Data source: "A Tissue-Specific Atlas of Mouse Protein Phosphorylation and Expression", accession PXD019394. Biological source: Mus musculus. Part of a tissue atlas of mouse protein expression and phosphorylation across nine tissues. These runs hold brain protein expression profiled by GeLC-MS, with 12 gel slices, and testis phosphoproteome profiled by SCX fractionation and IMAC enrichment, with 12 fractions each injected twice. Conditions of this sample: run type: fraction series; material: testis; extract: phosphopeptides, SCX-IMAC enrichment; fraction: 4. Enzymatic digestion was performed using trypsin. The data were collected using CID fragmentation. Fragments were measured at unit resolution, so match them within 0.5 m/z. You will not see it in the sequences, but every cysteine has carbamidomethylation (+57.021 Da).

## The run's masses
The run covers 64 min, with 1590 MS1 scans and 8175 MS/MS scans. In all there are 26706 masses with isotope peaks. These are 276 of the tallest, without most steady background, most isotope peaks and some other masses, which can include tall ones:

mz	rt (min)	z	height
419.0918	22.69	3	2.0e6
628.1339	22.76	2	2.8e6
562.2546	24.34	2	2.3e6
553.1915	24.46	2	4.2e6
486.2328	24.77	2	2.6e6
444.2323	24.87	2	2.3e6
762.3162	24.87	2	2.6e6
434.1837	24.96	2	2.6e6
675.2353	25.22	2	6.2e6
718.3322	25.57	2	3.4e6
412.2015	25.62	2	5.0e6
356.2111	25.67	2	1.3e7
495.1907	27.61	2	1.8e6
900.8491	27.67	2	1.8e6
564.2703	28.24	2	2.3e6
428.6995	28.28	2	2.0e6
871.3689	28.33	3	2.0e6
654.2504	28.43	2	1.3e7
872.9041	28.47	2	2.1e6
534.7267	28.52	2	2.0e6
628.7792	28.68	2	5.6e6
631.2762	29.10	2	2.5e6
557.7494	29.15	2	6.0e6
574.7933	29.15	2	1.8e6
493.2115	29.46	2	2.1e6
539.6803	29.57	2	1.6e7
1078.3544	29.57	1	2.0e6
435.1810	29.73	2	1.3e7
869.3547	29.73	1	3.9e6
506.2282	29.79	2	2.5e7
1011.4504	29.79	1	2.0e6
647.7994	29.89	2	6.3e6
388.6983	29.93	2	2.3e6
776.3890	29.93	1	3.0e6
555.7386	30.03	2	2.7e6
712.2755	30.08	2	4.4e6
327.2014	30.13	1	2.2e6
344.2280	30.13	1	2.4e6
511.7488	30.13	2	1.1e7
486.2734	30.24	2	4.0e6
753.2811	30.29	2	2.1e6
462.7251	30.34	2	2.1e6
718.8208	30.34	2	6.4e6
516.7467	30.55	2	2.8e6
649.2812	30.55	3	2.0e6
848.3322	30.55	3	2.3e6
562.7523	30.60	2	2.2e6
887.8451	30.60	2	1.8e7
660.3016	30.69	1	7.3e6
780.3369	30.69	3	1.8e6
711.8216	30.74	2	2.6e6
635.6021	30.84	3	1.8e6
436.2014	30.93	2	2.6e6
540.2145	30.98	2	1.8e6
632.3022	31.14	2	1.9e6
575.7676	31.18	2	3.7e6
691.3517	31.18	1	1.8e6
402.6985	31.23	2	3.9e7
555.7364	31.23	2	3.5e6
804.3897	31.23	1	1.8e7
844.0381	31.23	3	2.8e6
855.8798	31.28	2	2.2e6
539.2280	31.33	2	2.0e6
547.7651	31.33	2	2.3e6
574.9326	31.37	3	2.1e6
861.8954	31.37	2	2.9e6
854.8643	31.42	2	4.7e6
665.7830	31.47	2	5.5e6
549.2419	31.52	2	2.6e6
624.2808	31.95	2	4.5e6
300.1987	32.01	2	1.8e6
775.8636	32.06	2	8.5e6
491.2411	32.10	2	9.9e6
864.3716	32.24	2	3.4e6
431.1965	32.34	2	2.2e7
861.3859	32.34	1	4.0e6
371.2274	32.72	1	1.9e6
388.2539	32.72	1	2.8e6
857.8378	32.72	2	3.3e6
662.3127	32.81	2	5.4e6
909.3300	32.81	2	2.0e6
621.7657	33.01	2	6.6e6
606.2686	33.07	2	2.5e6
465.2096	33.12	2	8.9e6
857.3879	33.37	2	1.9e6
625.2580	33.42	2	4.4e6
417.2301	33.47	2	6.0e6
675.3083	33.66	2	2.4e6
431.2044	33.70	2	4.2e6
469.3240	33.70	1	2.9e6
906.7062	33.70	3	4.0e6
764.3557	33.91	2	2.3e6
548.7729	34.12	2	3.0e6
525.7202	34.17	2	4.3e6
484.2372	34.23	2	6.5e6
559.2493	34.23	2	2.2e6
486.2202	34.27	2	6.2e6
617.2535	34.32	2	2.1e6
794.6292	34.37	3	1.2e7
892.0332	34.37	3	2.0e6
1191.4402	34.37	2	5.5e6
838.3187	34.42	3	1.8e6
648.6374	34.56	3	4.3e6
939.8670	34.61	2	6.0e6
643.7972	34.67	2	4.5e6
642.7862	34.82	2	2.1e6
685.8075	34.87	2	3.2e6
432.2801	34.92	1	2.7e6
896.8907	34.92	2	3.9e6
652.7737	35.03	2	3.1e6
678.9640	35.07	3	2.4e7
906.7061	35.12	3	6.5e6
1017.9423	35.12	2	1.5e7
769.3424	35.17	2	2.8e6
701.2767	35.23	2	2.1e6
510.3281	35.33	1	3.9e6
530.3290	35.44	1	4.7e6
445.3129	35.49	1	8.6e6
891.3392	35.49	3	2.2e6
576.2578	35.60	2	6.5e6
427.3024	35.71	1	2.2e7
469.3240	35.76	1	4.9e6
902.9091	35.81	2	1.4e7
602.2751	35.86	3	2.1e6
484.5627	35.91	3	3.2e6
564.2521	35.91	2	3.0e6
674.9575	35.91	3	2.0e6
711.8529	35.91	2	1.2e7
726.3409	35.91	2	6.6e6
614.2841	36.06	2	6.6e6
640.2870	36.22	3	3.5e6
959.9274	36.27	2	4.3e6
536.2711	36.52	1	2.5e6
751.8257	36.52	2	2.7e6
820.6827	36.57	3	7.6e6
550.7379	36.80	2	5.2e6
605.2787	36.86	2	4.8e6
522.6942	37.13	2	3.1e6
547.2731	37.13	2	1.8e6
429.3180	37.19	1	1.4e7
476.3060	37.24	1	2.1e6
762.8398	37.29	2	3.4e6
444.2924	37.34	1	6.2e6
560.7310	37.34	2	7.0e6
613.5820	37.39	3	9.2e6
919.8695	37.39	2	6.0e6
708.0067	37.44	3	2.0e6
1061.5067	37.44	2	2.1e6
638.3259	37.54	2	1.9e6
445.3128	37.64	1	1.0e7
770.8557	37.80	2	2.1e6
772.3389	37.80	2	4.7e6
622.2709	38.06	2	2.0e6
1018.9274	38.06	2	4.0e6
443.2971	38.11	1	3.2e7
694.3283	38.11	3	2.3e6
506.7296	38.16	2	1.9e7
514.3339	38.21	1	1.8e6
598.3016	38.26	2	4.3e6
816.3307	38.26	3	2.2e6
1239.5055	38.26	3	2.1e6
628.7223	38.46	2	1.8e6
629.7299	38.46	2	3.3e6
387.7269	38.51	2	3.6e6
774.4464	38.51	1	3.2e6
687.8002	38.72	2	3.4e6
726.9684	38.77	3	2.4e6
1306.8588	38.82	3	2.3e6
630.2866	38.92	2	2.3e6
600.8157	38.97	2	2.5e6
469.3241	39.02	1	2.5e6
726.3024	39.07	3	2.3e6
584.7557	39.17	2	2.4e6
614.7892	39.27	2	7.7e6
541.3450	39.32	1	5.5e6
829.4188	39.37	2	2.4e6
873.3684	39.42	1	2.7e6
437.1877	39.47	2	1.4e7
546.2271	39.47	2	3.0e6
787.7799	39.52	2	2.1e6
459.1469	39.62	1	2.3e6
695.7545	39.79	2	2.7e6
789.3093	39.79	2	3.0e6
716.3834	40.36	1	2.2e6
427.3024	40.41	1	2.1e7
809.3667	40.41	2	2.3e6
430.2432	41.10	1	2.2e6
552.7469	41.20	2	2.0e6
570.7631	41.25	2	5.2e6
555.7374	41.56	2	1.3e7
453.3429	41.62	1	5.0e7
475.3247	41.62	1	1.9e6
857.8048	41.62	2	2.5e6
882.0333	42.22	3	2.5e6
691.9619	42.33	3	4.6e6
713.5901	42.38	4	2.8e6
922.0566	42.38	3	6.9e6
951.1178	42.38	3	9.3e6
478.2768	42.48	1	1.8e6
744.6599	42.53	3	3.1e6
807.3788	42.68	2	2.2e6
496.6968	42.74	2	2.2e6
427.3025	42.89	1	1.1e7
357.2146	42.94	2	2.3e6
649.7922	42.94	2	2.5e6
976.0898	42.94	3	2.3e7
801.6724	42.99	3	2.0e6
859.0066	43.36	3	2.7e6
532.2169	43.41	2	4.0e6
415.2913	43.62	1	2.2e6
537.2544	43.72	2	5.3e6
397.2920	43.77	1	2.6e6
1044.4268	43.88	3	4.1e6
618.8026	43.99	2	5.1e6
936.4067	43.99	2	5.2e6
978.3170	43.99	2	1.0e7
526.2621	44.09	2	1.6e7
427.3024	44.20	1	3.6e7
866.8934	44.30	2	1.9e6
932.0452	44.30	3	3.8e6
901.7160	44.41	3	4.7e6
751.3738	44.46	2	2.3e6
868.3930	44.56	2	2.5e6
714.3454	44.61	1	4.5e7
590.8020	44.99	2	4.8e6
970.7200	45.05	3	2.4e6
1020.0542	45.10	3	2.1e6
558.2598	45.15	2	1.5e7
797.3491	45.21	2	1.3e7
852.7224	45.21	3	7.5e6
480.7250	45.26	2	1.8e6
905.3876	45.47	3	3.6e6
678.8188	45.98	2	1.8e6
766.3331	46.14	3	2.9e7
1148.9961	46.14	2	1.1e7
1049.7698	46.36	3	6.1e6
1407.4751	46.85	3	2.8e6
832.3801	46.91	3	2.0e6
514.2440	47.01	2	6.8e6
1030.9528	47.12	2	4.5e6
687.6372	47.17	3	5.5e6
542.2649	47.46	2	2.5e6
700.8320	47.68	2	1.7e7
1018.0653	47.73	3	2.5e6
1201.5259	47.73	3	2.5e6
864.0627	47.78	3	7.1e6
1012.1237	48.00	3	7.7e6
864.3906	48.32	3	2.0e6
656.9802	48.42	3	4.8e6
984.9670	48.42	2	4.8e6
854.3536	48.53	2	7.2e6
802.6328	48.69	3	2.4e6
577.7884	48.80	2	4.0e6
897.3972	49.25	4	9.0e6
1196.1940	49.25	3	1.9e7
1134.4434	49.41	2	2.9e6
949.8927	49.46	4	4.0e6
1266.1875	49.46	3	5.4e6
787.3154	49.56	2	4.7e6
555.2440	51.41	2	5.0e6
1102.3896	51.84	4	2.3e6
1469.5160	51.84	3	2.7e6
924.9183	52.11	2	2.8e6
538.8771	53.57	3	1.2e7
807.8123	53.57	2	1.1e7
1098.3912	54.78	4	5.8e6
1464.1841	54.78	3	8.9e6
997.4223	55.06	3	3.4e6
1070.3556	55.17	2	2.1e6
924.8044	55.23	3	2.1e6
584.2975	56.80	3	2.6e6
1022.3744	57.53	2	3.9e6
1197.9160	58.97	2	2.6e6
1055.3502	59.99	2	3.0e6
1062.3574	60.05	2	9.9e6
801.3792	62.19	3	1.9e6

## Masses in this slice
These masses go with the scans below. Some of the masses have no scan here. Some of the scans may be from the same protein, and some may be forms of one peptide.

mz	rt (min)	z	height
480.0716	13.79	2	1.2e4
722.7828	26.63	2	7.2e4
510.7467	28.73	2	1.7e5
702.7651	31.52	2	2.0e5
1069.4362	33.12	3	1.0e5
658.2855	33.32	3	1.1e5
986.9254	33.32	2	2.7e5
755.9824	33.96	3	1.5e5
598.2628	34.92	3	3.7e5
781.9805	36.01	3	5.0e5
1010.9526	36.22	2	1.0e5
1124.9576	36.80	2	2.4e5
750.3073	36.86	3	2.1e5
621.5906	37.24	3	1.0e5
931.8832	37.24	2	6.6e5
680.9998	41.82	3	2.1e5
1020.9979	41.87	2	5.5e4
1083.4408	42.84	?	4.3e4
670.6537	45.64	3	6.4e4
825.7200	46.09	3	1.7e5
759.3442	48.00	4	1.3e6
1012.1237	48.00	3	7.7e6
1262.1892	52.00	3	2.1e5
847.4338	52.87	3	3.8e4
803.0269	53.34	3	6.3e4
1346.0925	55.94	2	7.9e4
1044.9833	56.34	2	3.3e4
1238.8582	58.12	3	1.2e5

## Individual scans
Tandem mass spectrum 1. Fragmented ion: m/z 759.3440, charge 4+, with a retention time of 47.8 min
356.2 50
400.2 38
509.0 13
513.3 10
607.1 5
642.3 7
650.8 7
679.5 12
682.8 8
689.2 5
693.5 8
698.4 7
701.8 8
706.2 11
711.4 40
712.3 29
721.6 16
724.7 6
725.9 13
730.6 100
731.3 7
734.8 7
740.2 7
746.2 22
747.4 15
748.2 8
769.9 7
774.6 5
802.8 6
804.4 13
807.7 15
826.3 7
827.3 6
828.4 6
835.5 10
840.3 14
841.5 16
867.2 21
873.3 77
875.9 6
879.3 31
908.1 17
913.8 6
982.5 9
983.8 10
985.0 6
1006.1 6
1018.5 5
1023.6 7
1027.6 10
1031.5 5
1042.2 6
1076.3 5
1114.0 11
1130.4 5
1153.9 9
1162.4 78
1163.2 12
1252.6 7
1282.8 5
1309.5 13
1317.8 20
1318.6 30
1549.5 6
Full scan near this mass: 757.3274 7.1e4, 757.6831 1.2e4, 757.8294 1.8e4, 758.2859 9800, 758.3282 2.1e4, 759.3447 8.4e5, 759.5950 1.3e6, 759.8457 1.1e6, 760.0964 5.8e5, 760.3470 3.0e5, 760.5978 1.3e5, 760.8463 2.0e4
Fragment annotation:
- 356.2: y6 2+
- 400.2: y3
- 509.0: b5-H3PO4
- 513.3: y4
- 607.1: b5
- 693.5: y6-H2O
- 698.4: y19 3+
- 711.4: y6
- 730.6: y20 3+
- 748.2: b8-H3PO4
- 826.3: y7
- 875.9: b17-H3PO4 2+
- 982.5: b18 2+
- 1027.6: b20-H3PO4 2+
- 1042.2: b10
- 1076.3: b20 2+
- 1153.9: b22-NH3 2+ or b22-H2O 2+
- 1162.4: b22 2+
- 1252.6: b24-H2O 2+
- 1309.5: b25-NH3 2+ or b25-H2O 2+
Interpretation: SQS(ph)GS(ph)PAAPVEQVVIHTDTSGDPTLPQR - 45%; else S(ph)QSGS(ph)PAAPVEQVVIHTDTSGDPTLPQR - 30%; else S(ph)QS(ph)GSPAAPVEQVVIHTDTSGDPTLPQR - 10%
From: Mediator of DNA damage checkpoint protein 1 (Mdc1, Q5PSV9)

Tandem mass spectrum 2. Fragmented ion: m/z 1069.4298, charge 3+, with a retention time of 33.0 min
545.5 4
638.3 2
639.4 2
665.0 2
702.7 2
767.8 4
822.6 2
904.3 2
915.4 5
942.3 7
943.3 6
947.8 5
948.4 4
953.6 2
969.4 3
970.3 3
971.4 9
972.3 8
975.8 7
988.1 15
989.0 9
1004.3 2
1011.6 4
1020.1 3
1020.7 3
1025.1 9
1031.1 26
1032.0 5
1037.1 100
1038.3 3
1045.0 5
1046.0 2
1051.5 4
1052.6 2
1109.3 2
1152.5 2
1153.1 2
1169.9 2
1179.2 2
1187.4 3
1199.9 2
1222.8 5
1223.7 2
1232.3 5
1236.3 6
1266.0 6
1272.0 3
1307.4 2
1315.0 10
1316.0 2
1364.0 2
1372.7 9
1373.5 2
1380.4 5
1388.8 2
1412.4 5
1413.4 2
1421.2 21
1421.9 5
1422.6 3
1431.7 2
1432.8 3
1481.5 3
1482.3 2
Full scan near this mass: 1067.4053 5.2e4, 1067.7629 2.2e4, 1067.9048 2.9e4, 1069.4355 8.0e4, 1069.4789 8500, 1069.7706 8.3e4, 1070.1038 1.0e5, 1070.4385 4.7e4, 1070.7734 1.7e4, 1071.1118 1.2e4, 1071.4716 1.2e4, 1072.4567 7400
Fragment annotation:
- 638.3: b7-H3PO4
- 971.4: y9-NH3
- 988.1: y18 2+
- 1037.1: precursor-H3PO4 3+
- 1045.0: y19 2+
- 1152.5: y22 2+
- 1222.8: y24-H3PO4 2+
- 1232.3: b12
- 1236.3: y23 2+
- 1315.0: y25 2+
- 1372.7: y26 2+
- 1421.2: y27 2+
Interpretation: ALT(ph)PDSAS(ph)SGANPESQEDAETPAKEDSDVK - 55%; else ALT(ph)PDSASS(ph)GANPESQEDAETPAKEDSDVK - 15%; else ALT(ph)PDS(ph)ASSGANPESQEDAETPAKEDSDVK - 5%; else ALT(ph)PDSASSGANPES(ph)QEDAETPAKEDSDVK - 5%; else none of these - 20%
From: Pleckstrin homology domain-containing family O member 2 (Plekho2, Q8K124), if the peptide is right

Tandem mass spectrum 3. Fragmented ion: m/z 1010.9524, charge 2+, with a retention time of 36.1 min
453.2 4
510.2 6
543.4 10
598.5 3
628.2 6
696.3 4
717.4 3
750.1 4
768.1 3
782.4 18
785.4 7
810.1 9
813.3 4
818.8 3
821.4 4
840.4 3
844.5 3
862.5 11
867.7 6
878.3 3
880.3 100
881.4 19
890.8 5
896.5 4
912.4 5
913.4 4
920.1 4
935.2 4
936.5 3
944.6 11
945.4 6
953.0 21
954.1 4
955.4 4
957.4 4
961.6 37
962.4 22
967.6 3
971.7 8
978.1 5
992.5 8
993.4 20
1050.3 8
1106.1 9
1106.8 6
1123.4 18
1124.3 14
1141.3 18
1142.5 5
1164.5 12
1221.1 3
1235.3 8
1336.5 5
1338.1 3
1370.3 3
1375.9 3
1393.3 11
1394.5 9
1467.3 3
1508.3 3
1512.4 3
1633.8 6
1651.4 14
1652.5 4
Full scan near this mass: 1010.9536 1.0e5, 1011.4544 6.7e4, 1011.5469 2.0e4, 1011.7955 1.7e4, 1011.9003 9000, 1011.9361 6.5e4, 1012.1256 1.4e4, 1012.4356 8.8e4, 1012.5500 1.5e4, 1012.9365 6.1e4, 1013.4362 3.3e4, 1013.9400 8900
Fragment annotation:
- 453.2: y3
- 510.2: y4
- 628.2: b6
- 696.3: y6
- 768.1: b8-H2O
- 782.4: y8-H3PO4
- 818.8: y16 2+
- 840.4: b9-NH3
- 880.3: y8
- 881.4: y8 13C
- 961.6: precursor-H3PO4 2+
- 993.4: y9
- 1050.3: y10
- 1123.4: b12-H2O
- 1124.3: b12-H2O 13C
- 1141.3: b12
- 1142.5: b12 13C
- 1164.5: y11
- 1336.5: y13
- 1393.3: y14
- 1394.5: y14 13C
Interpretation: LGVDQDGTANGLPSGEGT(ph)PR - 98%
From: Bromodomain and WD repeat-containing protein 1 (Brwd1, Q921C3)

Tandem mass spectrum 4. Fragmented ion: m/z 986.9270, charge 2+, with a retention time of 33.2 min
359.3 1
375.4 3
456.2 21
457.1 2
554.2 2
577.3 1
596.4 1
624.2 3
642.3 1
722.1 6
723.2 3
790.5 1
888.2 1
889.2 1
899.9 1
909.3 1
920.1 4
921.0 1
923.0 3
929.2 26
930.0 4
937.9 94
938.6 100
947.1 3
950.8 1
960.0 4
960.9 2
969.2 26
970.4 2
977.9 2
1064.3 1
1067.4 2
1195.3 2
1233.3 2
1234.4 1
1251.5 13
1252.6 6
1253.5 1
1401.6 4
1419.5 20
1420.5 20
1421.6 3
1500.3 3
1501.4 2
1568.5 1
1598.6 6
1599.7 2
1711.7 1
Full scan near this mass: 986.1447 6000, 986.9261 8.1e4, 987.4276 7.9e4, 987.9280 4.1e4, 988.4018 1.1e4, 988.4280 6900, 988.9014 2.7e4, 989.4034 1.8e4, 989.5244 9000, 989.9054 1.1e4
Fragment annotation:
- 375.4: y3
- 456.2: b4-H3PO4
- 457.1: b4-H3PO4 13C
- 577.3: y5
- 624.2: b6-H3PO4
- 722.1: b6
- 723.2: b6 13C
- 937.9: precursor-H3PO4 2+
- 1251.5: y13
- 1252.6: y13 13C
- 1401.6: y15-H2O
- 1419.5: y15
- 1420.5: y15 13C
- 1598.6: b16
- 1599.7: b16 13C
- 1711.7: b17
Interpretation: (ac)-MRGS(ph)PAPSSASSSASDLSR - 90%
From: COP9 signalosome complex subunit 1 (Gps1, G3UXW9)

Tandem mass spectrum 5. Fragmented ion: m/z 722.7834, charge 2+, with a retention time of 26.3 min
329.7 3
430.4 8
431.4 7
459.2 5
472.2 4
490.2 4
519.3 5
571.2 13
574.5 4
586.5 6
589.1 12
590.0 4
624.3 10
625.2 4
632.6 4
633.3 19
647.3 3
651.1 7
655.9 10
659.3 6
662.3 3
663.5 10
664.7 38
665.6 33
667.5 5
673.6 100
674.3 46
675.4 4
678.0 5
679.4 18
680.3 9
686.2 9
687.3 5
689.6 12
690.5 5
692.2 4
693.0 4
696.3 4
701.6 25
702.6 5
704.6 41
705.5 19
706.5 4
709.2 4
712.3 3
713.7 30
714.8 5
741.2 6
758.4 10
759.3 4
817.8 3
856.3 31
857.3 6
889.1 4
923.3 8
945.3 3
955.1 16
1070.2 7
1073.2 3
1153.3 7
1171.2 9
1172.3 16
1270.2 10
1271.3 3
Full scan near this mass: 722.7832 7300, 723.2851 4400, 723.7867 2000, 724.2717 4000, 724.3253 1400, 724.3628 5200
Fragment annotation:
- 459.2: y5
- 472.2: b5-H2O
- 490.2: b5
- 571.2: b6-H2O
- 589.1: b6
- 590.0: b6 13C
- 673.6: precursor-H3PO4 2+
- 686.2: b7-H2O
- 687.3: b7-H2O 13C
- 713.7: precursor-H2O 2+
- 741.2: y7
- 758.4: y8-H3PO4
- 759.3: y8-H3PO4 13C
- 856.3: y8
- 945.3: b10-H3PO4
- 955.1: y9
- 1070.2: y10
- 1171.2: b12 or y11
- 1172.3: b13-H3PO4
- 1270.2: b13
- 1271.3: b13 13C
Interpretation: GSETDVDS(ph)DGGAVR - 99%
From: Bromodomain and WD repeat-containing protein 1 (Brwd1, Q921C3)

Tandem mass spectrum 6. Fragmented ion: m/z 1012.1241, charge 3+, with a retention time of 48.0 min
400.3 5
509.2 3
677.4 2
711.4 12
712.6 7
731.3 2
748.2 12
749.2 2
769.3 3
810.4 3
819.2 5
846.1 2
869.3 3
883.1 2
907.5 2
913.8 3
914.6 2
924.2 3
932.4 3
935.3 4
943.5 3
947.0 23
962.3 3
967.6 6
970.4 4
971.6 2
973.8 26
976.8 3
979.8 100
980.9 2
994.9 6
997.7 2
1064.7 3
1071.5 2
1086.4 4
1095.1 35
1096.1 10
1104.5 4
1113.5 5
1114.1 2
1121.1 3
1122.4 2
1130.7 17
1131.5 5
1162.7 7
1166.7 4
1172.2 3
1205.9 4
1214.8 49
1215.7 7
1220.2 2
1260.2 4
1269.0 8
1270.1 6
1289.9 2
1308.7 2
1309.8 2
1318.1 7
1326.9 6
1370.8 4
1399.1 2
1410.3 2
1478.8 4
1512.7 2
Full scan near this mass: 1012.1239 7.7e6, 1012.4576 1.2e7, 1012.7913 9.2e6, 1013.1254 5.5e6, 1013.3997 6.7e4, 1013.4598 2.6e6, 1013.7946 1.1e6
Fragment annotation:
- 400.3: y3
- 509.2: b5-H3PO4
- 711.4: y6
- 712.6: y6 13C
- 748.2: b8-H3PO4
- 749.2: b8-H3PO4 13C
- 819.2: y15 2+
- 846.1: b8
- 970.4: y9
- 971.6: y9 13C
- 973.8: b18-H2O 2+ or b18-NH3 2+
- 979.8: precursor-H3PO4 3+
- 1071.5: y10
- 1095.1: y20 2+
- 1113.5: b22-H3PO4 2+
- 1130.7: y21 2+
- 1214.8: y23 2+
- 1269.0: b25-H3PO4 2+
- 1326.9: y25 2+
- 1410.3: y26 2+
- 1512.7: b15-H3PO4
Interpretation: SQS(ph)GS(ph)PAAPVEQVVIHTDTSGDPTLPQR - 55%; else S(ph)QSGS(ph)PAAPVEQVVIHTDTSGDPTLPQR - 30%; else S(ph)QS(ph)GSPAAPVEQVVIHTDTSGDPTLPQR - 10%
From: Mediator of DNA damage checkpoint protein 1 (Mdc1, Q5PSV9)

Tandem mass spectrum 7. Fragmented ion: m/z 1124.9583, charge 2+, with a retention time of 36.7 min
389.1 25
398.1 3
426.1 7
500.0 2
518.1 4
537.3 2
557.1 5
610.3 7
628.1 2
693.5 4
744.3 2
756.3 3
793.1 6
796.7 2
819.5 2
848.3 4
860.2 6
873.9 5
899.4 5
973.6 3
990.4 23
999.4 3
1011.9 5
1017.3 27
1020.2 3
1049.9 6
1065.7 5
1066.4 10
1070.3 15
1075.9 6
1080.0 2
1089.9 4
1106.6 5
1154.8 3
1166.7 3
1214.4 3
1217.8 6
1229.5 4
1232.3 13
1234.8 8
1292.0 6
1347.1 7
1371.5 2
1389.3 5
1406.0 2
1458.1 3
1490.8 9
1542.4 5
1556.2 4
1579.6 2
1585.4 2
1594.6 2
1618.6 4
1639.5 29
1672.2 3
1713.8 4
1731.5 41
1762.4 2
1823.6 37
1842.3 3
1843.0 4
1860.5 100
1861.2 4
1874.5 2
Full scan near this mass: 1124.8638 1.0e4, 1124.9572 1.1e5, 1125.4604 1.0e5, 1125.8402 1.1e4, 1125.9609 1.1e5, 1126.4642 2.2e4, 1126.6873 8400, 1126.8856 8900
Fragment annotation:
- 389.1: y4
- 398.1: a4
- 426.1: b4
- 518.1: y5
- 610.3: b6
- 693.5: b7-H3PO4
- 990.4: y17 2+
- 999.4: b9-H2O
- 1017.3: b9
- 1020.2: y9
- 1214.4: y11-H2O
- 1229.5: b11
- 1232.3: y11
- 1371.5: b12-H2O
- 1389.3: b12
- 1618.6: b14
- 1639.5: y14
- 1731.5: b15
- 1823.6: y16
- 1860.5: b16
Interpretation: (pyro)-QSARPST(ph)PEPDCTQLEPTGD - 90%; else (pyro)-QSARPS(ph)TPEPDCTQLEPTGD - 10%
From: TBC1 domain family member 1 (Tbc1d1, Q60949)

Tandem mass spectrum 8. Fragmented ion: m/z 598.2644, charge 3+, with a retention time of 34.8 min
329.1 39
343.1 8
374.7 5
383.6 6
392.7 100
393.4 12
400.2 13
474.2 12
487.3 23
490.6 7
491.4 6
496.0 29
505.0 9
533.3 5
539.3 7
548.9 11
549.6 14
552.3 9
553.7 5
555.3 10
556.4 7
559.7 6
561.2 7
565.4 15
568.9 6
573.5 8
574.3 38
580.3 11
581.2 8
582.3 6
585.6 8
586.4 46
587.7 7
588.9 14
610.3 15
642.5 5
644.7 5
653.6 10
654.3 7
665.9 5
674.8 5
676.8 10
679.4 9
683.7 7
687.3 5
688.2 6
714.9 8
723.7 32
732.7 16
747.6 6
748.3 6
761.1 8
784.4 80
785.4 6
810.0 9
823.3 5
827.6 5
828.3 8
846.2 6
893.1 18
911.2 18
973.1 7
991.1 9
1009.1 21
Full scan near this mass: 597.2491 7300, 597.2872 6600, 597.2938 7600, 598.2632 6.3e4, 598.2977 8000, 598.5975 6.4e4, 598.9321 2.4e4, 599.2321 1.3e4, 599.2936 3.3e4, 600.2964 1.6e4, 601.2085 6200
Fragment annotation:
- 329.1: y3
- 374.7: b9-H3PO4 2+
- 392.7: y8 2+
- 400.2: y4
- 474.2: y9 2+
- 487.3: y5
- 505.0: b11-H3PO4 2+ or b10 2+
- 552.3: y11-H2O 2+
- 553.7: b11 2+
- 574.3: y6
- 610.3: b12 2+
- 653.6: b13 2+
- 679.4: y13-H2O 2+
- 687.3: y7
- 723.7: b15-H2O 2+
- 732.7: b15 2+
- 748.3: b9-H3PO4
- 784.4: y8
- 785.4: y8 13C
- 810.0: y16 2+ or b17 2+
- 828.3: b9-H2O
- 846.2: b9
Interpretation: SSSVGSS(ph)SSYPISSAGPR - 25%; else SS(ph)SVGSSSSYPISSAGPR - 20%; else SSS(ph)VGSSSSYPISSAGPR - 20%; else SSSVGS(ph)SSSYPISSAGPR - 10%; else none of these - 25%
From: Plectin (Plec, Q9QXS1), if the peptide is right

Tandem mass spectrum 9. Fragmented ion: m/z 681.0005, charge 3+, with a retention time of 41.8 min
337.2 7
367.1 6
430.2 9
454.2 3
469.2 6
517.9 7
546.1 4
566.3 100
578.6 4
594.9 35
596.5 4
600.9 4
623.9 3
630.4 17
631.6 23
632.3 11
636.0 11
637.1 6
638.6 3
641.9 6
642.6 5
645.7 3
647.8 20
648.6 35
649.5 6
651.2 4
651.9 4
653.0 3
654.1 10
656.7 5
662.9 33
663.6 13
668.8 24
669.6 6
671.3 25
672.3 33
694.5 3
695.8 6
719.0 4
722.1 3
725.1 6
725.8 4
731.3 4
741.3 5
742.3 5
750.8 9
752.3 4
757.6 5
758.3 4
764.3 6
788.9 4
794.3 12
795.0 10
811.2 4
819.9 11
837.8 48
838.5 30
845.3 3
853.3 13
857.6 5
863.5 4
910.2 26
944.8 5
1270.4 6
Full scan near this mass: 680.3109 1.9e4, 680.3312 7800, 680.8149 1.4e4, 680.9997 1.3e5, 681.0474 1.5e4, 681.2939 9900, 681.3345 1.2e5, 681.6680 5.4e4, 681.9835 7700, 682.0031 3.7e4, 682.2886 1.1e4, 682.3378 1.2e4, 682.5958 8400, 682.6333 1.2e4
Fragment annotation:
- 367.1: b4
- 454.2: b5
- 566.3: y10 2+
- 594.9: y11 2+
- 630.4: y12 2+
- 636.0: b14-H3PO4 2+ or b7-H2O
- 648.6: precursor-H3PO4 3+
- 654.1: b7
- 750.8: y14 2+
- 764.3: b8-H2O
- 788.9: y16-H3PO4 2+
- 794.3: y15 2+
- 837.8: y16 2+
- 845.3: y17-H3PO4 2+
- 853.3: b9
- 910.2: b10
- 1270.4: b14-H3PO4
Interpretation: (pyro)-QAALSSLQAGPPPS(ph)PSTGRR - 90%; else (pyro)-QAALSSLQAGPPPSPS(ph)TGRR - 5%
From: Exocyst complex component 3-like protein (Exoc3l1, Q8BI71)

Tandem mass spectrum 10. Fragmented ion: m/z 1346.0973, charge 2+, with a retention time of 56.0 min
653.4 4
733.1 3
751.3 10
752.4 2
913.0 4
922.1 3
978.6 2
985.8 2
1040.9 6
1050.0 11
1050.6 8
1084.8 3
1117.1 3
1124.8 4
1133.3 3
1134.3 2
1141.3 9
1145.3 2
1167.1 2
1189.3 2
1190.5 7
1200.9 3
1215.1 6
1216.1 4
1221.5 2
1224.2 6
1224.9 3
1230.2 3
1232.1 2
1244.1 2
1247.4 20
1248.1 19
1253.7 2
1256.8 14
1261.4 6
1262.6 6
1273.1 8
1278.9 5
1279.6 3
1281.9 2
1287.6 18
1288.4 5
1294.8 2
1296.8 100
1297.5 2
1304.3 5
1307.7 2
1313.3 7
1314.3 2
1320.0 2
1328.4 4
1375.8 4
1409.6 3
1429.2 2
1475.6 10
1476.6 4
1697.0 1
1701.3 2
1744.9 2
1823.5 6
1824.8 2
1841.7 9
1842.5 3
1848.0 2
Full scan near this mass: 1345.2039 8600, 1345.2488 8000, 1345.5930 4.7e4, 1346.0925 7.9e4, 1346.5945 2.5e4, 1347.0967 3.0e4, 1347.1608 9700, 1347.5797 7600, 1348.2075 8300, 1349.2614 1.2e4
Fragment annotation:
- 751.3: y6
- 752.4: y6 13C
- 1050.0: y18 2+
- 1117.1: b11-H3PO4
- 1133.3: y19 2+
- 1141.3: y20-H3PO4 2+
- 1215.1: b11
- 1216.1: b11 13C
- 1261.4: y10
- 1296.8: precursor-H3PO4 2+
- 1475.6: y12
- 1476.6: y12 13C
- 1824.8: y16-NH3
- 1841.7: y16
Interpretation: S(ph)GSLS(ph)PCPPGDTLPWNLPLHEQK via the M+1 peak - 45%; else SGS(ph)LS(ph)PCPPGDTLPWNLPLHEQK via the M+1 peak - 20%; else none of these - 35%
From: Microtubule-actin cross-linking factor 1, isoforms 1/2/3/4 (Macf1, Q9QXZ0), if the peptide is right

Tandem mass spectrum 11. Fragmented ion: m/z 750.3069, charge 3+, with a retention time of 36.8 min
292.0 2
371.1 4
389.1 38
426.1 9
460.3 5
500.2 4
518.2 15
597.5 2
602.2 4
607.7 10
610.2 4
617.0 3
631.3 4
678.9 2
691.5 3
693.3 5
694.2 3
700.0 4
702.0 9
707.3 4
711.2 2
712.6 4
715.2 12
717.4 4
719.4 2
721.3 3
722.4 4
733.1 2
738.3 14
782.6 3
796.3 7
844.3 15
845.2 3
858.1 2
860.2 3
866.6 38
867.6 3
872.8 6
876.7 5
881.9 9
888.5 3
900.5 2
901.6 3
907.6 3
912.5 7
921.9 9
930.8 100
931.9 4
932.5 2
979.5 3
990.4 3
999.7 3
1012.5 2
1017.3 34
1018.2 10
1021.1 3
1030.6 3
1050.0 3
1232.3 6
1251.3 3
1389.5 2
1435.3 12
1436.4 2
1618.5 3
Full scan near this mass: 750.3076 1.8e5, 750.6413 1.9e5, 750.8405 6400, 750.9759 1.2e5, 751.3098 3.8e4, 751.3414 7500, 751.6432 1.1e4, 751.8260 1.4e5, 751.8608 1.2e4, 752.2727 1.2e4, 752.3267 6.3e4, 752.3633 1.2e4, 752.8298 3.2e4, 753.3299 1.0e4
Same neutral mass as scan 7, in a different charge state and at about the same time. Shared peaks include scan 7's b6, b9, b12, b14, y4, y5, y11 and y17 2+.
Fragment annotation:
- 292.0: y3
- 371.1: y4-H2O
- 389.1: y4
- 426.1: b4
- 460.3: b9-H3PO4 2+
- 500.2: y5-H2O
- 518.2: y5
- 607.7: y11-H2O 2+
- 610.2: b6
- 631.3: y6
- 693.3: b7-H3PO4
- 694.2: b7-H3PO4 13C
- 866.6: b15 2+
- 881.9: b16-H3PO4 2+
- 921.9: b16-H2O 2+
- 930.8: b16 2+
- 979.5: b17 2+
- 990.4: y17 2+
- 1017.3: b9
- 1018.2: b9 13C
- 1232.3: y11
- 1389.5: b12
- 1618.5: b14
Interpretation: (pyro)-QSARPST(ph)PEPDCTQLEPTGD - 85%; else (pyro)-QSARPS(ph)TPEPDCTQLEPTGD - 10%
From: TBC1 domain family member 1 (Tbc1d1, Q60949)

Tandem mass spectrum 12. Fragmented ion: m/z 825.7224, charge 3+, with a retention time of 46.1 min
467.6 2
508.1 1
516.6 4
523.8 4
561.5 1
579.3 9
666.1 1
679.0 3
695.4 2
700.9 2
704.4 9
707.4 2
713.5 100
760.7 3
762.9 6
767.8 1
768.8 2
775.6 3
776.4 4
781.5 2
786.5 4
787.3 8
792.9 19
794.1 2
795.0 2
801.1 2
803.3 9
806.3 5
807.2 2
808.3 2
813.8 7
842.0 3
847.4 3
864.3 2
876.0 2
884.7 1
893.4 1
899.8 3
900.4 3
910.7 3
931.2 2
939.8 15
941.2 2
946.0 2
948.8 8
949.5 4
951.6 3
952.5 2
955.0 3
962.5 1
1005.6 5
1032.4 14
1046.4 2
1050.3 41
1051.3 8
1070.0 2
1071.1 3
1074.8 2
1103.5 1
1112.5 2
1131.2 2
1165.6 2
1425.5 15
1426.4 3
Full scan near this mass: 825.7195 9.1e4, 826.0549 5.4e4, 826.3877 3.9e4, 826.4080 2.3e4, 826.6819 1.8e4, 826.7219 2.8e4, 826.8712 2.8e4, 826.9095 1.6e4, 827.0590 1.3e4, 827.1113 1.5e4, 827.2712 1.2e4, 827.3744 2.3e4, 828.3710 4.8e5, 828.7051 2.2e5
Fragment annotation:
- 523.8: y9 2+
- 579.3: y5
- 695.4: b7-H3PO4
- 704.4: y12-H2O 2+
- 713.5: y12 2+
- 762.9: y13 2+
- 803.3: y7-NH3
- 806.3: y14 2+
- 842.0: y15 2+
- 864.3: b8
- 899.8: b17-H3PO4 2+
- 939.8: b17-H2O 2+
- 949.5: y8
- 955.0: y17 2+
- 1032.4: b10-H2O
- 1046.4: y9
- 1050.3: b10
- 1051.3: b10 13C
- 1071.1: b19 2+
- 1425.5: y12
- 1426.4: y12 13C
Interpretation: SAVKT(ph)PEASVPTT(ph)PELQPFTSK - 45%; else S(ph)AVKTPEASVPTT(ph)PELQPFTSK - 30%; else SAVKT(ph)PEASVPT(ph)TPELQPFTSK - 5%; else S(ph)AVKTPEASVPT(ph)TPELQPFTSK - 5%
From: Mediator of DNA damage checkpoint protein 1 (Mdc1, Q5PSV9)

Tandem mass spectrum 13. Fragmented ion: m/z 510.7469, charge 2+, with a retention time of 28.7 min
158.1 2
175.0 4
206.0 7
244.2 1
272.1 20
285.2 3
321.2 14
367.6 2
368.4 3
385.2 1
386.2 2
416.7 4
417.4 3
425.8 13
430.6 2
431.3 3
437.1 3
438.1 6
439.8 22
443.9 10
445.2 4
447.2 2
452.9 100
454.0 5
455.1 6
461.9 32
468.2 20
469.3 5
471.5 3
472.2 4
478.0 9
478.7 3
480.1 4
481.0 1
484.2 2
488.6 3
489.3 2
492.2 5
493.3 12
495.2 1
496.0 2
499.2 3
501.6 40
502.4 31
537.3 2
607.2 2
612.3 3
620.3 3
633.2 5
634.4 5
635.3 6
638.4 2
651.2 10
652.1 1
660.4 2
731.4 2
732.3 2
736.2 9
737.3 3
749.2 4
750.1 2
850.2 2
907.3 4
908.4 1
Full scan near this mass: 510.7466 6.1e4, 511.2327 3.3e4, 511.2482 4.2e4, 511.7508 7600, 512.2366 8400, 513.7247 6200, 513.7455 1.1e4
Fragment annotation:
- 158.1: y1-NH3
- 175.0: y1
- 272.1: y2
- 285.2: b3
- 386.2: b4
- 425.8: y7 2+
- 455.1: b5-H3PO4
- 461.9: precursor-H3PO4 2+
- 468.2: y4
- 469.3: y4 13C
- 501.6: precursor-H2O 2+
- 537.3: y5-H3PO4
- 633.2: b6-NH3
- 635.3: y5
- 638.4: y6-H3PO4
- 651.2: b7-H3PO4
- 652.1: b7-H3PO4 13C
- 736.2: y6
- 737.3: y6 13C
- 749.2: b7
- 750.1: b7 13C
- 907.3: y8
- 908.4: y8 13C
Interpretation: LGNTS(ph)PVPR - 95%
From: Centrosomal protein of 170 kDa protein B (Cep170b, Q80U49)

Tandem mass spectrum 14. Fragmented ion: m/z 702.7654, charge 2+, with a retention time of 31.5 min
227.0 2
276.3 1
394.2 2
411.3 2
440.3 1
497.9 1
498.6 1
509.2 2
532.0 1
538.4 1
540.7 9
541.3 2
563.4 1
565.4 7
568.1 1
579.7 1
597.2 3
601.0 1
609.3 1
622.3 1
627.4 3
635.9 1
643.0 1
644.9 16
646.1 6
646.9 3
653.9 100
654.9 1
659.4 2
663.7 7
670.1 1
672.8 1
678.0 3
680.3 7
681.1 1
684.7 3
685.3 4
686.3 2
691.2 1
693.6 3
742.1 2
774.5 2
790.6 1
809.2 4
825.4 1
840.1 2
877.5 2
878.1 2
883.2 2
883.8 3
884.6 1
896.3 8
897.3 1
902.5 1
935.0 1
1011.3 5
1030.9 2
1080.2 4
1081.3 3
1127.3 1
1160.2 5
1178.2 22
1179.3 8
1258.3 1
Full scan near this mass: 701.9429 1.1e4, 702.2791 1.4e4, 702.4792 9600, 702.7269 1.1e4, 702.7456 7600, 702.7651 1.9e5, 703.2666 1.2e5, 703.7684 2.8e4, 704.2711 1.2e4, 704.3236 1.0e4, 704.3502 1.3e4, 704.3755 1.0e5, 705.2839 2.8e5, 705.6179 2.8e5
Fragment annotation:
- 227.0: b2
- 394.2: b3
- 411.3: b4-H3PO4
- 540.7: y9-H3PO4 2+
- 565.4: y4
- 597.2: y10-H3PO4 2+
- 627.4: b6-H3PO4
- 646.1: y10 2+
- 653.9: precursor-H3PO4 2+
- 680.3: y5
- 742.1: b7-H3PO4
- 809.2: y6
- 840.1: b7
- 878.1: y7-H2O
- 896.3: y7
- 897.3: y7 13C
- 1011.3: y8
- 1080.2: y9-H3PO4
- 1081.3: y9-H3PO4 13C
- 1178.2: y9
- 1179.3: y9 13C
Interpretation: ILS(ph)DSEDCEEK - 99%
From: Bromodomain and WD repeat-containing protein 1 (Brwd1, Q921C3)

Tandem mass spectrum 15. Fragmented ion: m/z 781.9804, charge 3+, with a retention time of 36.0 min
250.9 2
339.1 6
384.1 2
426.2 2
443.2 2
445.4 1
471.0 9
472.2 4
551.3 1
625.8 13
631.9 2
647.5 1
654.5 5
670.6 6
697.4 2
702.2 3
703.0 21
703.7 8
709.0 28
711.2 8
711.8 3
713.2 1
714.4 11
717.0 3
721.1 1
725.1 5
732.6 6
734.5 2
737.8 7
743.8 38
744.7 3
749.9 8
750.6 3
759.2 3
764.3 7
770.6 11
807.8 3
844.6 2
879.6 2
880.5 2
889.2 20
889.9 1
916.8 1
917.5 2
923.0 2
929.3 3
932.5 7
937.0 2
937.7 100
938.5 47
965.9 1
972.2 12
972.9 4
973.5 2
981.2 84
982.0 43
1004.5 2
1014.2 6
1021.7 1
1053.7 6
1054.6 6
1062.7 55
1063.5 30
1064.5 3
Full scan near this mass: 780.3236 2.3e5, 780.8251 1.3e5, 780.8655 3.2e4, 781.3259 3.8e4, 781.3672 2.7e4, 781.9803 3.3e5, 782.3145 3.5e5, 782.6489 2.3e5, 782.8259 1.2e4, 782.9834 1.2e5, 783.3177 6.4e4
Fragment annotation:
- 697.4: b14 2+
- 703.0: y20-H2O 3+ or y20-NH3 3+
- 709.0: y20 3+
- 714.4: y14 2+
- 889.2: y17 2+
- 937.7: y18 2+
- 972.2: y19-H2O 2+
- 981.2: y19 2+
- 1004.5: b9
- 1062.7: y20 2+
Interpretation: GYYSPYSVSGSGSTAGS(ph)RTGS(ph)R - 20%; else GYYSPYSVSGS(ph)GSTAGSRTGS(ph)R - 15%; else GYYSPYSVSGSGS(ph)TAGSRTGS(ph)R - 10%; else GYYSPYSVSGSGSTAGSRT(ph)GS(ph)R - 5%; else none of these - 50%
From: Plectin (Plec, Q9QXS1), if the peptide is right

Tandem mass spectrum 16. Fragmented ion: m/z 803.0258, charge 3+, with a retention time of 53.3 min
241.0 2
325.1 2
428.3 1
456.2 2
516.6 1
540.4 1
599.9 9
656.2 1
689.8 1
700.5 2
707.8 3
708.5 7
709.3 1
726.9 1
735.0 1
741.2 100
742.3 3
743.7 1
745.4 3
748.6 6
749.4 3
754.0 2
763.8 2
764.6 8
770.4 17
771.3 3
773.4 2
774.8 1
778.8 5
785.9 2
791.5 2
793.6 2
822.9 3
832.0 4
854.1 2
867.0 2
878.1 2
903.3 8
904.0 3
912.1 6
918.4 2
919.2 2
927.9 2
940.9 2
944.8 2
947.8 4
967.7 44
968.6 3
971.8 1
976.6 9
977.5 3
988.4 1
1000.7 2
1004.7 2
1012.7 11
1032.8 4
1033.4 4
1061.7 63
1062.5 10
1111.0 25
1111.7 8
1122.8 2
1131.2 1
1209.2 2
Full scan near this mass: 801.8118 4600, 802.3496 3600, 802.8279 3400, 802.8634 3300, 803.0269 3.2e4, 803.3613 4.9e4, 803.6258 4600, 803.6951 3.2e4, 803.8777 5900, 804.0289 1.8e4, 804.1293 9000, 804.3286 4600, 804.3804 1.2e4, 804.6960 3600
Fragment annotation:
- 599.9: y9 2+
- 741.2: y18 3+
- 745.4: b7
- 748.6: y12 2+
- 770.4: precursor-H3PO4 3+
- 822.9: y13-H2O 2+
- 832.0: y13 2+
- 967.7: y15-H2O 2+
- 976.6: y15 2+
- 1012.7: y17-H3PO4 2+
- 1032.8: y16 2+
- 1061.7: y17 2+
- 1111.0: y18 2+
Interpretation: SVVGIECS(ph)PAES(ph)PERELFLK - 99%
From: Microtubule-actin cross-linking factor 1, isoforms 1/2/3/4 (Macf1, Q9QXZ0)

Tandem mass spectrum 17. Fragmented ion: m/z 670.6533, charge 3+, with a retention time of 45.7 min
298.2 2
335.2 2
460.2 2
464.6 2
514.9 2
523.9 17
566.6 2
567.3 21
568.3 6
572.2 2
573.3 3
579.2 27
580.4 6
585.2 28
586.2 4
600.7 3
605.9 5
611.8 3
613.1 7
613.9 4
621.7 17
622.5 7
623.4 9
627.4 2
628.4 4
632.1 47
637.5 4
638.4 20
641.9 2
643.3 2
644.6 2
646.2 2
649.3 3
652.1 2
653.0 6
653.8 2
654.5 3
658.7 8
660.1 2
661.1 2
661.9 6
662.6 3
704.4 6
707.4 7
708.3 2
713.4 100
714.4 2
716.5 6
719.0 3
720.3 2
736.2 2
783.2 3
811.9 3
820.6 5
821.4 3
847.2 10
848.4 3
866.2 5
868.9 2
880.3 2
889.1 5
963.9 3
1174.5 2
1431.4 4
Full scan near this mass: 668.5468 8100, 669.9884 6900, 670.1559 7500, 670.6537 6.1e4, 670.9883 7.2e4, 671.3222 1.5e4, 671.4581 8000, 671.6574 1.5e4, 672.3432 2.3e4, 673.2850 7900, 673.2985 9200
Fragment annotation:
- 523.9: y9 2+
- 567.3: b6-H2O
- 568.3: b6-H2O 13C
- 579.2: y5
- 580.4: y5 13C
- 585.2: b6
- 586.2: b6 13C
- 638.4: precursor-H3PO4 3+
- 643.3: b12-H2O 2+
- 707.4: y6
- 708.3: y6 13C
- 713.4: y12 2+
- 783.2: b8
- 820.6: y7
- 821.4: y7 13C
- 889.1: b16 2+
Interpretation: TPEASVPTT(ph)PELQPFTSK - 80%; else TPEASVPT(ph)TPELQPFTSK - 10%
From: Mediator of DNA damage checkpoint protein 1 (Mdc1, Q5PSV9)

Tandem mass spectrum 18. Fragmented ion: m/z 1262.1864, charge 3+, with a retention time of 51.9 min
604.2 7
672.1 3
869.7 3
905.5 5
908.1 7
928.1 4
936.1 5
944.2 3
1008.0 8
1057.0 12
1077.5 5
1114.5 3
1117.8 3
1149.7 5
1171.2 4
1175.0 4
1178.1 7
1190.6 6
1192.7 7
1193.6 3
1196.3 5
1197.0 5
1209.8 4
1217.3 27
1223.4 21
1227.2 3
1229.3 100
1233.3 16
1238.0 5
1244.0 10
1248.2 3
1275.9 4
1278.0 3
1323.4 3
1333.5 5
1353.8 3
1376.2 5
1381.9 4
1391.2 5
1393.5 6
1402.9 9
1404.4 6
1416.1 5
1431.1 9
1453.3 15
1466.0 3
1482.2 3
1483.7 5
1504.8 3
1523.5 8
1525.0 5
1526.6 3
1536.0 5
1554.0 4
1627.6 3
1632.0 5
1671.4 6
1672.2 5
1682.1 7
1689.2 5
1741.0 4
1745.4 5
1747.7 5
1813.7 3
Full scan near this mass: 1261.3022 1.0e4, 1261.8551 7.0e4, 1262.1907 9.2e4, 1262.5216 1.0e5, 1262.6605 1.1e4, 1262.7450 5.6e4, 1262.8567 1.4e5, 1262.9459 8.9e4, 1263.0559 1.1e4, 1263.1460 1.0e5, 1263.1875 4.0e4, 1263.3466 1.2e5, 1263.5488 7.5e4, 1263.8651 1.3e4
Fragment annotation:
- 604.2: y6
- 905.5: y9
- 1008.0: y20-H3PO4 2+
- 1057.0: y20 2+ or b21-H3PO4 2+
- 1077.5: y11
- 1114.5: y21 2+
- 1229.3: precursor-H3PO4 3+
- 1233.3: b12
- 1275.9: y24 2+
- 1391.2: b27-H3PO4 2+
- 1402.9: y26 2+
- 1431.1: b27-H2O 2+
- 1453.3: y27 2+
- 1504.8: y30-H3PO4 2+
Interpretation: SADECDGGSTPRPPEDSLS(ph)GDS(ph)DVDTASTISLLSGK via the M+1 peak - 45%; else SADECDGGSTPRPPEDS(ph)LSGDS(ph)DVDTASTISLLSGK via the M+1 peak - 25%; else SADECDGGSTPRPPEDS(ph)LS(ph)GDSDVDTASTISLLSGK via the M+1 peak - 20%
From: Centrosomal protein of 170 kDa protein B (Cep170b, Q80U49)

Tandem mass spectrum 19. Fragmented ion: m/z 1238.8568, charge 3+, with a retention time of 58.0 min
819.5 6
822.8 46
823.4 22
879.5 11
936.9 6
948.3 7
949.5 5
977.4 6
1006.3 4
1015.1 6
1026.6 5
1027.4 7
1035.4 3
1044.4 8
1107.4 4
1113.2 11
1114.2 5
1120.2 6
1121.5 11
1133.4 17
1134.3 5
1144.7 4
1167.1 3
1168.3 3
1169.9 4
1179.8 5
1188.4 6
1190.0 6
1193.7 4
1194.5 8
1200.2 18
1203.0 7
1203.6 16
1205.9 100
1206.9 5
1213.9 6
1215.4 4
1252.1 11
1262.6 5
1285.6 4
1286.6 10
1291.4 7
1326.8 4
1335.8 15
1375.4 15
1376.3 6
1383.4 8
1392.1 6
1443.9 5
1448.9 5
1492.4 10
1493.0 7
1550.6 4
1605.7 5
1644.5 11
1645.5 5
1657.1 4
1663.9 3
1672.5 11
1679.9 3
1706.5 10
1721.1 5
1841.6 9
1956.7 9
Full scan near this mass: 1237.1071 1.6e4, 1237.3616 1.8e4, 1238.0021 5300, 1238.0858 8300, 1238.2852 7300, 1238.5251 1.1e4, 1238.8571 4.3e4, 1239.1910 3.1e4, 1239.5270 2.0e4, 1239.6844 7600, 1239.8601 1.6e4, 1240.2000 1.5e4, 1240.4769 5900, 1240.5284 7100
Fragment annotation:
- 822.8: y14 2+
- 879.5: y15 2+
- 936.9: y16 2+
- 948.3: y7
- 1015.1: y17 2+
- 1027.4: b9-NH3
- 1044.4: b9
- 1121.5: b20-H3PO4 2+
- 1133.4: y9
- 1134.3: y9 13C
- 1169.9: b20 2+
- 1203.0: y21-H3PO4 2+
- 1203.6: y20 2+
- 1205.9: precursor-H3PO4 3+
- 1252.1: y21 2+
- 1262.6: y10
- 1286.6: y22-H3PO4 2+
- 1291.4: b11-NH3
- 1335.8: y22 2+
- 1375.4: y11
- 1376.3: y11 13C
- 1392.1: y23 2+
- 1492.4: y25 2+
- 1644.5: y14
- 1645.5: y14 13C
- 1657.1: b29-H3PO4 2+
- 1672.5: y28 2+
- 1679.9: y29-H3PO4 2+
- 1706.5: b29 2+
- 1721.1: b30-H3PO4 2+
- 1841.6: b15
- 1956.7: b16
Interpretation: AWLDEDSNLS(ph)PS(ph)PLRDLPGDLEGQEEEEEQR via the M+1 peak - 98%
From: INO80 complex subunit B (Ino80b, Q99PT3)

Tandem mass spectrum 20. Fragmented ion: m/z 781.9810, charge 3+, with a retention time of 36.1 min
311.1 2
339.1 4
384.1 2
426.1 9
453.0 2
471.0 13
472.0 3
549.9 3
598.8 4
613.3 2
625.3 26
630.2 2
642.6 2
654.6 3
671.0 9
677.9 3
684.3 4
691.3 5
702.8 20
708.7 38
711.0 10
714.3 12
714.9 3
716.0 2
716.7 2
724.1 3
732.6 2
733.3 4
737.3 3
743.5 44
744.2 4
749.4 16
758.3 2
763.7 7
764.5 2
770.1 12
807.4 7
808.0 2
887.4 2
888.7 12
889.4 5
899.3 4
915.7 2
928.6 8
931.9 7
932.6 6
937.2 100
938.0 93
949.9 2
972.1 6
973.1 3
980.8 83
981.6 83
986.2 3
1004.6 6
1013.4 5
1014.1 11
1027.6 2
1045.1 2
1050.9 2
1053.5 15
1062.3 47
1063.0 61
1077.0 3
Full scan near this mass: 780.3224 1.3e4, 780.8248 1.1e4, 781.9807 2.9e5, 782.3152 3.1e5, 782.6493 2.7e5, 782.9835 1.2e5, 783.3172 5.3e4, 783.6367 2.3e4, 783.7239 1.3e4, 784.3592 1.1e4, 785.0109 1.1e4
Fragment annotation:
- 384.1: b3
- 549.9: y11-H3PO4 2+
- 598.8: y11 2+
- 625.3: y18 3+
- 671.0: y13 2+
- 708.7: y20 3+
- 714.3: y14 2+
- 737.3: b14 2+
- 743.5: y6
- 749.4: precursor-H3PO4 3+
- 758.3: y16-H3PO4 2+
- 807.4: y16 2+
- 888.7: y17 2+ or y18-H3PO4 2+
- 928.6: y18-H2O 2+
- 931.9: y19-H3PO4 2+
- 937.2: y18 2+
- 980.8: y19 2+
- 1053.5: y20-H2O 2+
- 1062.3: y20 2+
Interpretation: GYYSPYSVSGSGS(ph)TAGSRTGS(ph)R - 30%; else GYYSPYSVSGSGSTAGS(ph)RTGS(ph)R - 15%; else GYYSPYSVSGSGST(ph)AGSRTGS(ph)R - 10%; else GYYSPYSVSGSGSTAGSRT(ph)GS(ph)R - 10%; else none of these - 35%
From: Plectin (Plec, Q9QXS1), if the peptide is right

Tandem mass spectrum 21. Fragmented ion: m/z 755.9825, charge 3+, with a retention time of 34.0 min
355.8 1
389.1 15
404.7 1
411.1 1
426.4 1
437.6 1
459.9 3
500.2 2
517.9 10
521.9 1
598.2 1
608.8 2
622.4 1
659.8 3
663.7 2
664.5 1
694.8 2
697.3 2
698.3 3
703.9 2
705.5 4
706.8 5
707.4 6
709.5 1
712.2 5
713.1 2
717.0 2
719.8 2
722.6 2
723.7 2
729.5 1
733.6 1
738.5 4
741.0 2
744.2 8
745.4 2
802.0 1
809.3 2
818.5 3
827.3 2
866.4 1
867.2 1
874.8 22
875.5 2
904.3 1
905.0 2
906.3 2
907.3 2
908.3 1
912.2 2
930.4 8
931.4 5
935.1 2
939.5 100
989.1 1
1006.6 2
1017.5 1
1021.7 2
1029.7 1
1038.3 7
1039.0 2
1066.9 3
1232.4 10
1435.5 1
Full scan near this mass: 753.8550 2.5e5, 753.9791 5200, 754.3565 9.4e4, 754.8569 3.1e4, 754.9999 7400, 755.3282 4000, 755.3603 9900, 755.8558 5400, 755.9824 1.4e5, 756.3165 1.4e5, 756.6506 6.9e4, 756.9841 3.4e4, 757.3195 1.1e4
Fragment annotation:
- 389.1: y4
- 500.2: y5-H2O
- 703.9: b12 2+
- 705.5: b13-H3PO4 2+
- 818.5: b14 2+
- 874.8: b15 2+
- 930.4: b16-H2O 2+
- 939.5: b16 2+
- 1038.3: b18 2+
- 1066.9: b19 2+
- 1232.4: y11
Interpretation: QSARPS(ph)TPEPDCTQLEPTGD - 40%; else QSARPST(ph)PEPDCTQLEPTGD - 35%; else QS(ph)ARPSTPEPDCTQLEPTGD - 20%
From: TBC1 domain family member 1 (Tbc1d1, Q60949)

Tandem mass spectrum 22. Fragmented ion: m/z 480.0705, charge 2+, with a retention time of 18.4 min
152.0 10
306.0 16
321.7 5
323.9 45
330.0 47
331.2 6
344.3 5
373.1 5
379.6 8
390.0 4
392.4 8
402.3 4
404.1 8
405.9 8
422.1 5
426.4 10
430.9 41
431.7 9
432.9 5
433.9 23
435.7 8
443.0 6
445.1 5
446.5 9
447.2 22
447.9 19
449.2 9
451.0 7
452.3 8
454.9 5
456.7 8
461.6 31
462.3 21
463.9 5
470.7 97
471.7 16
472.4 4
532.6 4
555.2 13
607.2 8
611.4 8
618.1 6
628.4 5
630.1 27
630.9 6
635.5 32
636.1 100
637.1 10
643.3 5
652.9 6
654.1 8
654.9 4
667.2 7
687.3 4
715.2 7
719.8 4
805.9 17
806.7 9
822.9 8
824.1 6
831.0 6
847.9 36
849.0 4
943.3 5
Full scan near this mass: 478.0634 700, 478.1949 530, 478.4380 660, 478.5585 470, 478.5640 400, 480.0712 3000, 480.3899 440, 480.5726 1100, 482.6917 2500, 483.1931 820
Fragment annotation: -
Interpretation: unknown

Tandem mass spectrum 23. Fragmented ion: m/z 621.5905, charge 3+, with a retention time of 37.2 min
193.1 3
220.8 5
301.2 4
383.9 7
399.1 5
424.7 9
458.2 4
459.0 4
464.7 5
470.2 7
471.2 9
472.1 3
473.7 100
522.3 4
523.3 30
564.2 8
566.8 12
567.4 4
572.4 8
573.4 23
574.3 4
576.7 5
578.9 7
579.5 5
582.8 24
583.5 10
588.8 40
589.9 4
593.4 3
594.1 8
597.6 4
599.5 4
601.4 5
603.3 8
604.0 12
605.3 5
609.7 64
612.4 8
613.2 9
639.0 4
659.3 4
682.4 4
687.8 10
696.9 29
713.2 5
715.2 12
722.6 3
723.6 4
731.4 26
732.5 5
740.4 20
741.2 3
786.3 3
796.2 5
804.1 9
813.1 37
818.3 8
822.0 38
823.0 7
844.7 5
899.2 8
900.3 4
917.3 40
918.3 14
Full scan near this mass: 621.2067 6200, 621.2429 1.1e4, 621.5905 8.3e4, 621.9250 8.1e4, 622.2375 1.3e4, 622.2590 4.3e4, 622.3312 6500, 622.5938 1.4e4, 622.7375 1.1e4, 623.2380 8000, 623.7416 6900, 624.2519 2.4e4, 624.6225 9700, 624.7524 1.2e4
Fragment annotation:
- 193.1: a2
- 301.2: y3-H3PO4
- 399.1: y3
- 424.7: y10-H3PO4 2+
- 470.2: y4
- 471.2: b4
- 472.1: b4 13C
- 473.7: y10 2+
- 523.3: y11 2+
- 566.8: y12 2+
- 588.8: precursor-H3PO4 3+
- 603.3: b12 2+
- 687.8: y14-H2O 2+
- 696.9: y14 2+
- 713.2: b6-H2O
- 715.2: y7
- 731.4: b6 or y15-H2O 2+
- 740.4: y15 2+
- 818.3: b7
- 822.0: y16 2+
- 917.3: b8
- 918.3: b8 13C
Interpretation: GYYSPYSVSGSGSTAGS(ph)R - 90%
From: Plectin (Plec, Q9QXS1)

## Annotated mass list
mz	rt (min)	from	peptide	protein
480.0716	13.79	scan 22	not assigned	-
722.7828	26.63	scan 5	GSETDVDS(ph)DGGAVR	Brwd1
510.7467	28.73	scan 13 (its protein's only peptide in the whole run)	LGNTS(ph)PVPR	Cep170b (rests on one peptide)
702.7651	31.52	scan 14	ILS(ph)DSEDCEEK	Brwd1
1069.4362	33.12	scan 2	ALT(ph)PDSAS(ph)SGANPESQEDAETPAKEDSDVK (uncertain)	Plekho2, if the peptide is right
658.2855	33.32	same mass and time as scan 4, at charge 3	(ac)-MRGS(ph)PAPSSASSSASDLSR	Gps1
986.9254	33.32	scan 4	(ac)-MRGS(ph)PAPSSASSSASDLSR	Gps1
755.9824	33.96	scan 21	QSARPS(ph)TPEPDCTQLEPTGD (site uncertain)	Tbc1d1
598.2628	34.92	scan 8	SSSVGSS(ph)SSYPISSAGPR (only a guess)	Plec, if the peptide is right
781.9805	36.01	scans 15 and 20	GYYSPYSVSGSGS(ph)TAGSRTGS(ph)R (only a guess)	Plec, if the peptide is right
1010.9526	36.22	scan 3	LGVDQDGTANGLPSGEGT(ph)PR	Brwd1
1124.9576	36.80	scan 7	(pyro)-QSARPST(ph)PEPDCTQLEPTGD (site uncertain)	Tbc1d1
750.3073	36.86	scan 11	(pyro)-QSARPST(ph)PEPDCTQLEPTGD (site uncertain)	Tbc1d1
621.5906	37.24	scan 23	GYYSPYSVSGSGSTAGS(ph)R	Plec
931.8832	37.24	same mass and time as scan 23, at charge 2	GYYSPYSVSGSGSTAGS(ph)R	Plec
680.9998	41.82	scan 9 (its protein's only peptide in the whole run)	(pyro)-QAALSSLQAGPPPS(ph)PSTGRR (site uncertain)	Exoc3l1 (rests on one peptide)
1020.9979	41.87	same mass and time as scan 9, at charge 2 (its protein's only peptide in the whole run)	(pyro)-QAALSSLQAGPPPS(ph)PSTGRR (site uncertain)	Exoc3l1 (rests on one peptide)
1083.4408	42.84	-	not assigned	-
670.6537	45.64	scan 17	TPEASVPTT(ph)PELQPFTSK (site uncertain)	Mdc1
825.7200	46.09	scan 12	SAVKT(ph)PEASVPTT(ph)PELQPFTSK (site uncertain)	Mdc1
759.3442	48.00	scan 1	SQS(ph)GS(ph)PAAPVEQVVIHTDTSGDPTLPQR (site uncertain)	Mdc1
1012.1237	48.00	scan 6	SQS(ph)GS(ph)PAAPVEQVVIHTDTSGDPTLPQR (site uncertain)	Mdc1
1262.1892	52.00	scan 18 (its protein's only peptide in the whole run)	SADECDGGSTPRPPEDSLS(ph)GDS(ph)DVDTASTISLLSGK via the M+1 peak (site uncertain)	Cep170b (rests on one peptide)
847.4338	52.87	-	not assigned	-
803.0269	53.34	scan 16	SVVGIECS(ph)PAES(ph)PERELFLK	Macf1
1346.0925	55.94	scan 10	S(ph)GSLS(ph)PCPPGDTLPWNLPLHEQK via the M+1 peak (only a guess)	Macf1, if the peptide is right
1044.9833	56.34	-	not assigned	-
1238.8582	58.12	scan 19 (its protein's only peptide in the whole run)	AWLDEDSNLS(ph)PS(ph)PLRDLPGDLEGQEEEEEQR via the M+1 peak	Ino80b (rests on one peptide)

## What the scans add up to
- Scans 1, 6, 12 and 17: 3 peptides of Mediator of DNA damage checkpoint protein 1 (Mdc1, Q5PSV9). These scans cover residues 591-618 and 1286-1307 of its 1707 residues.
- Scans 3, 5 and 14: 3 peptides of Bromodomain and WD repeat-containing protein 1 (Brwd1, Q921C3). These scans cover residues 670-689, 1808-1818 and 1850-1863 of its 2304 residues.
- Scans 13 and 18: 2 peptides of Centrosomal protein of 170 kDa protein B (Cep170b, Q80U49). These scans cover residues 474-482 and 926-961 of its 1574 residues.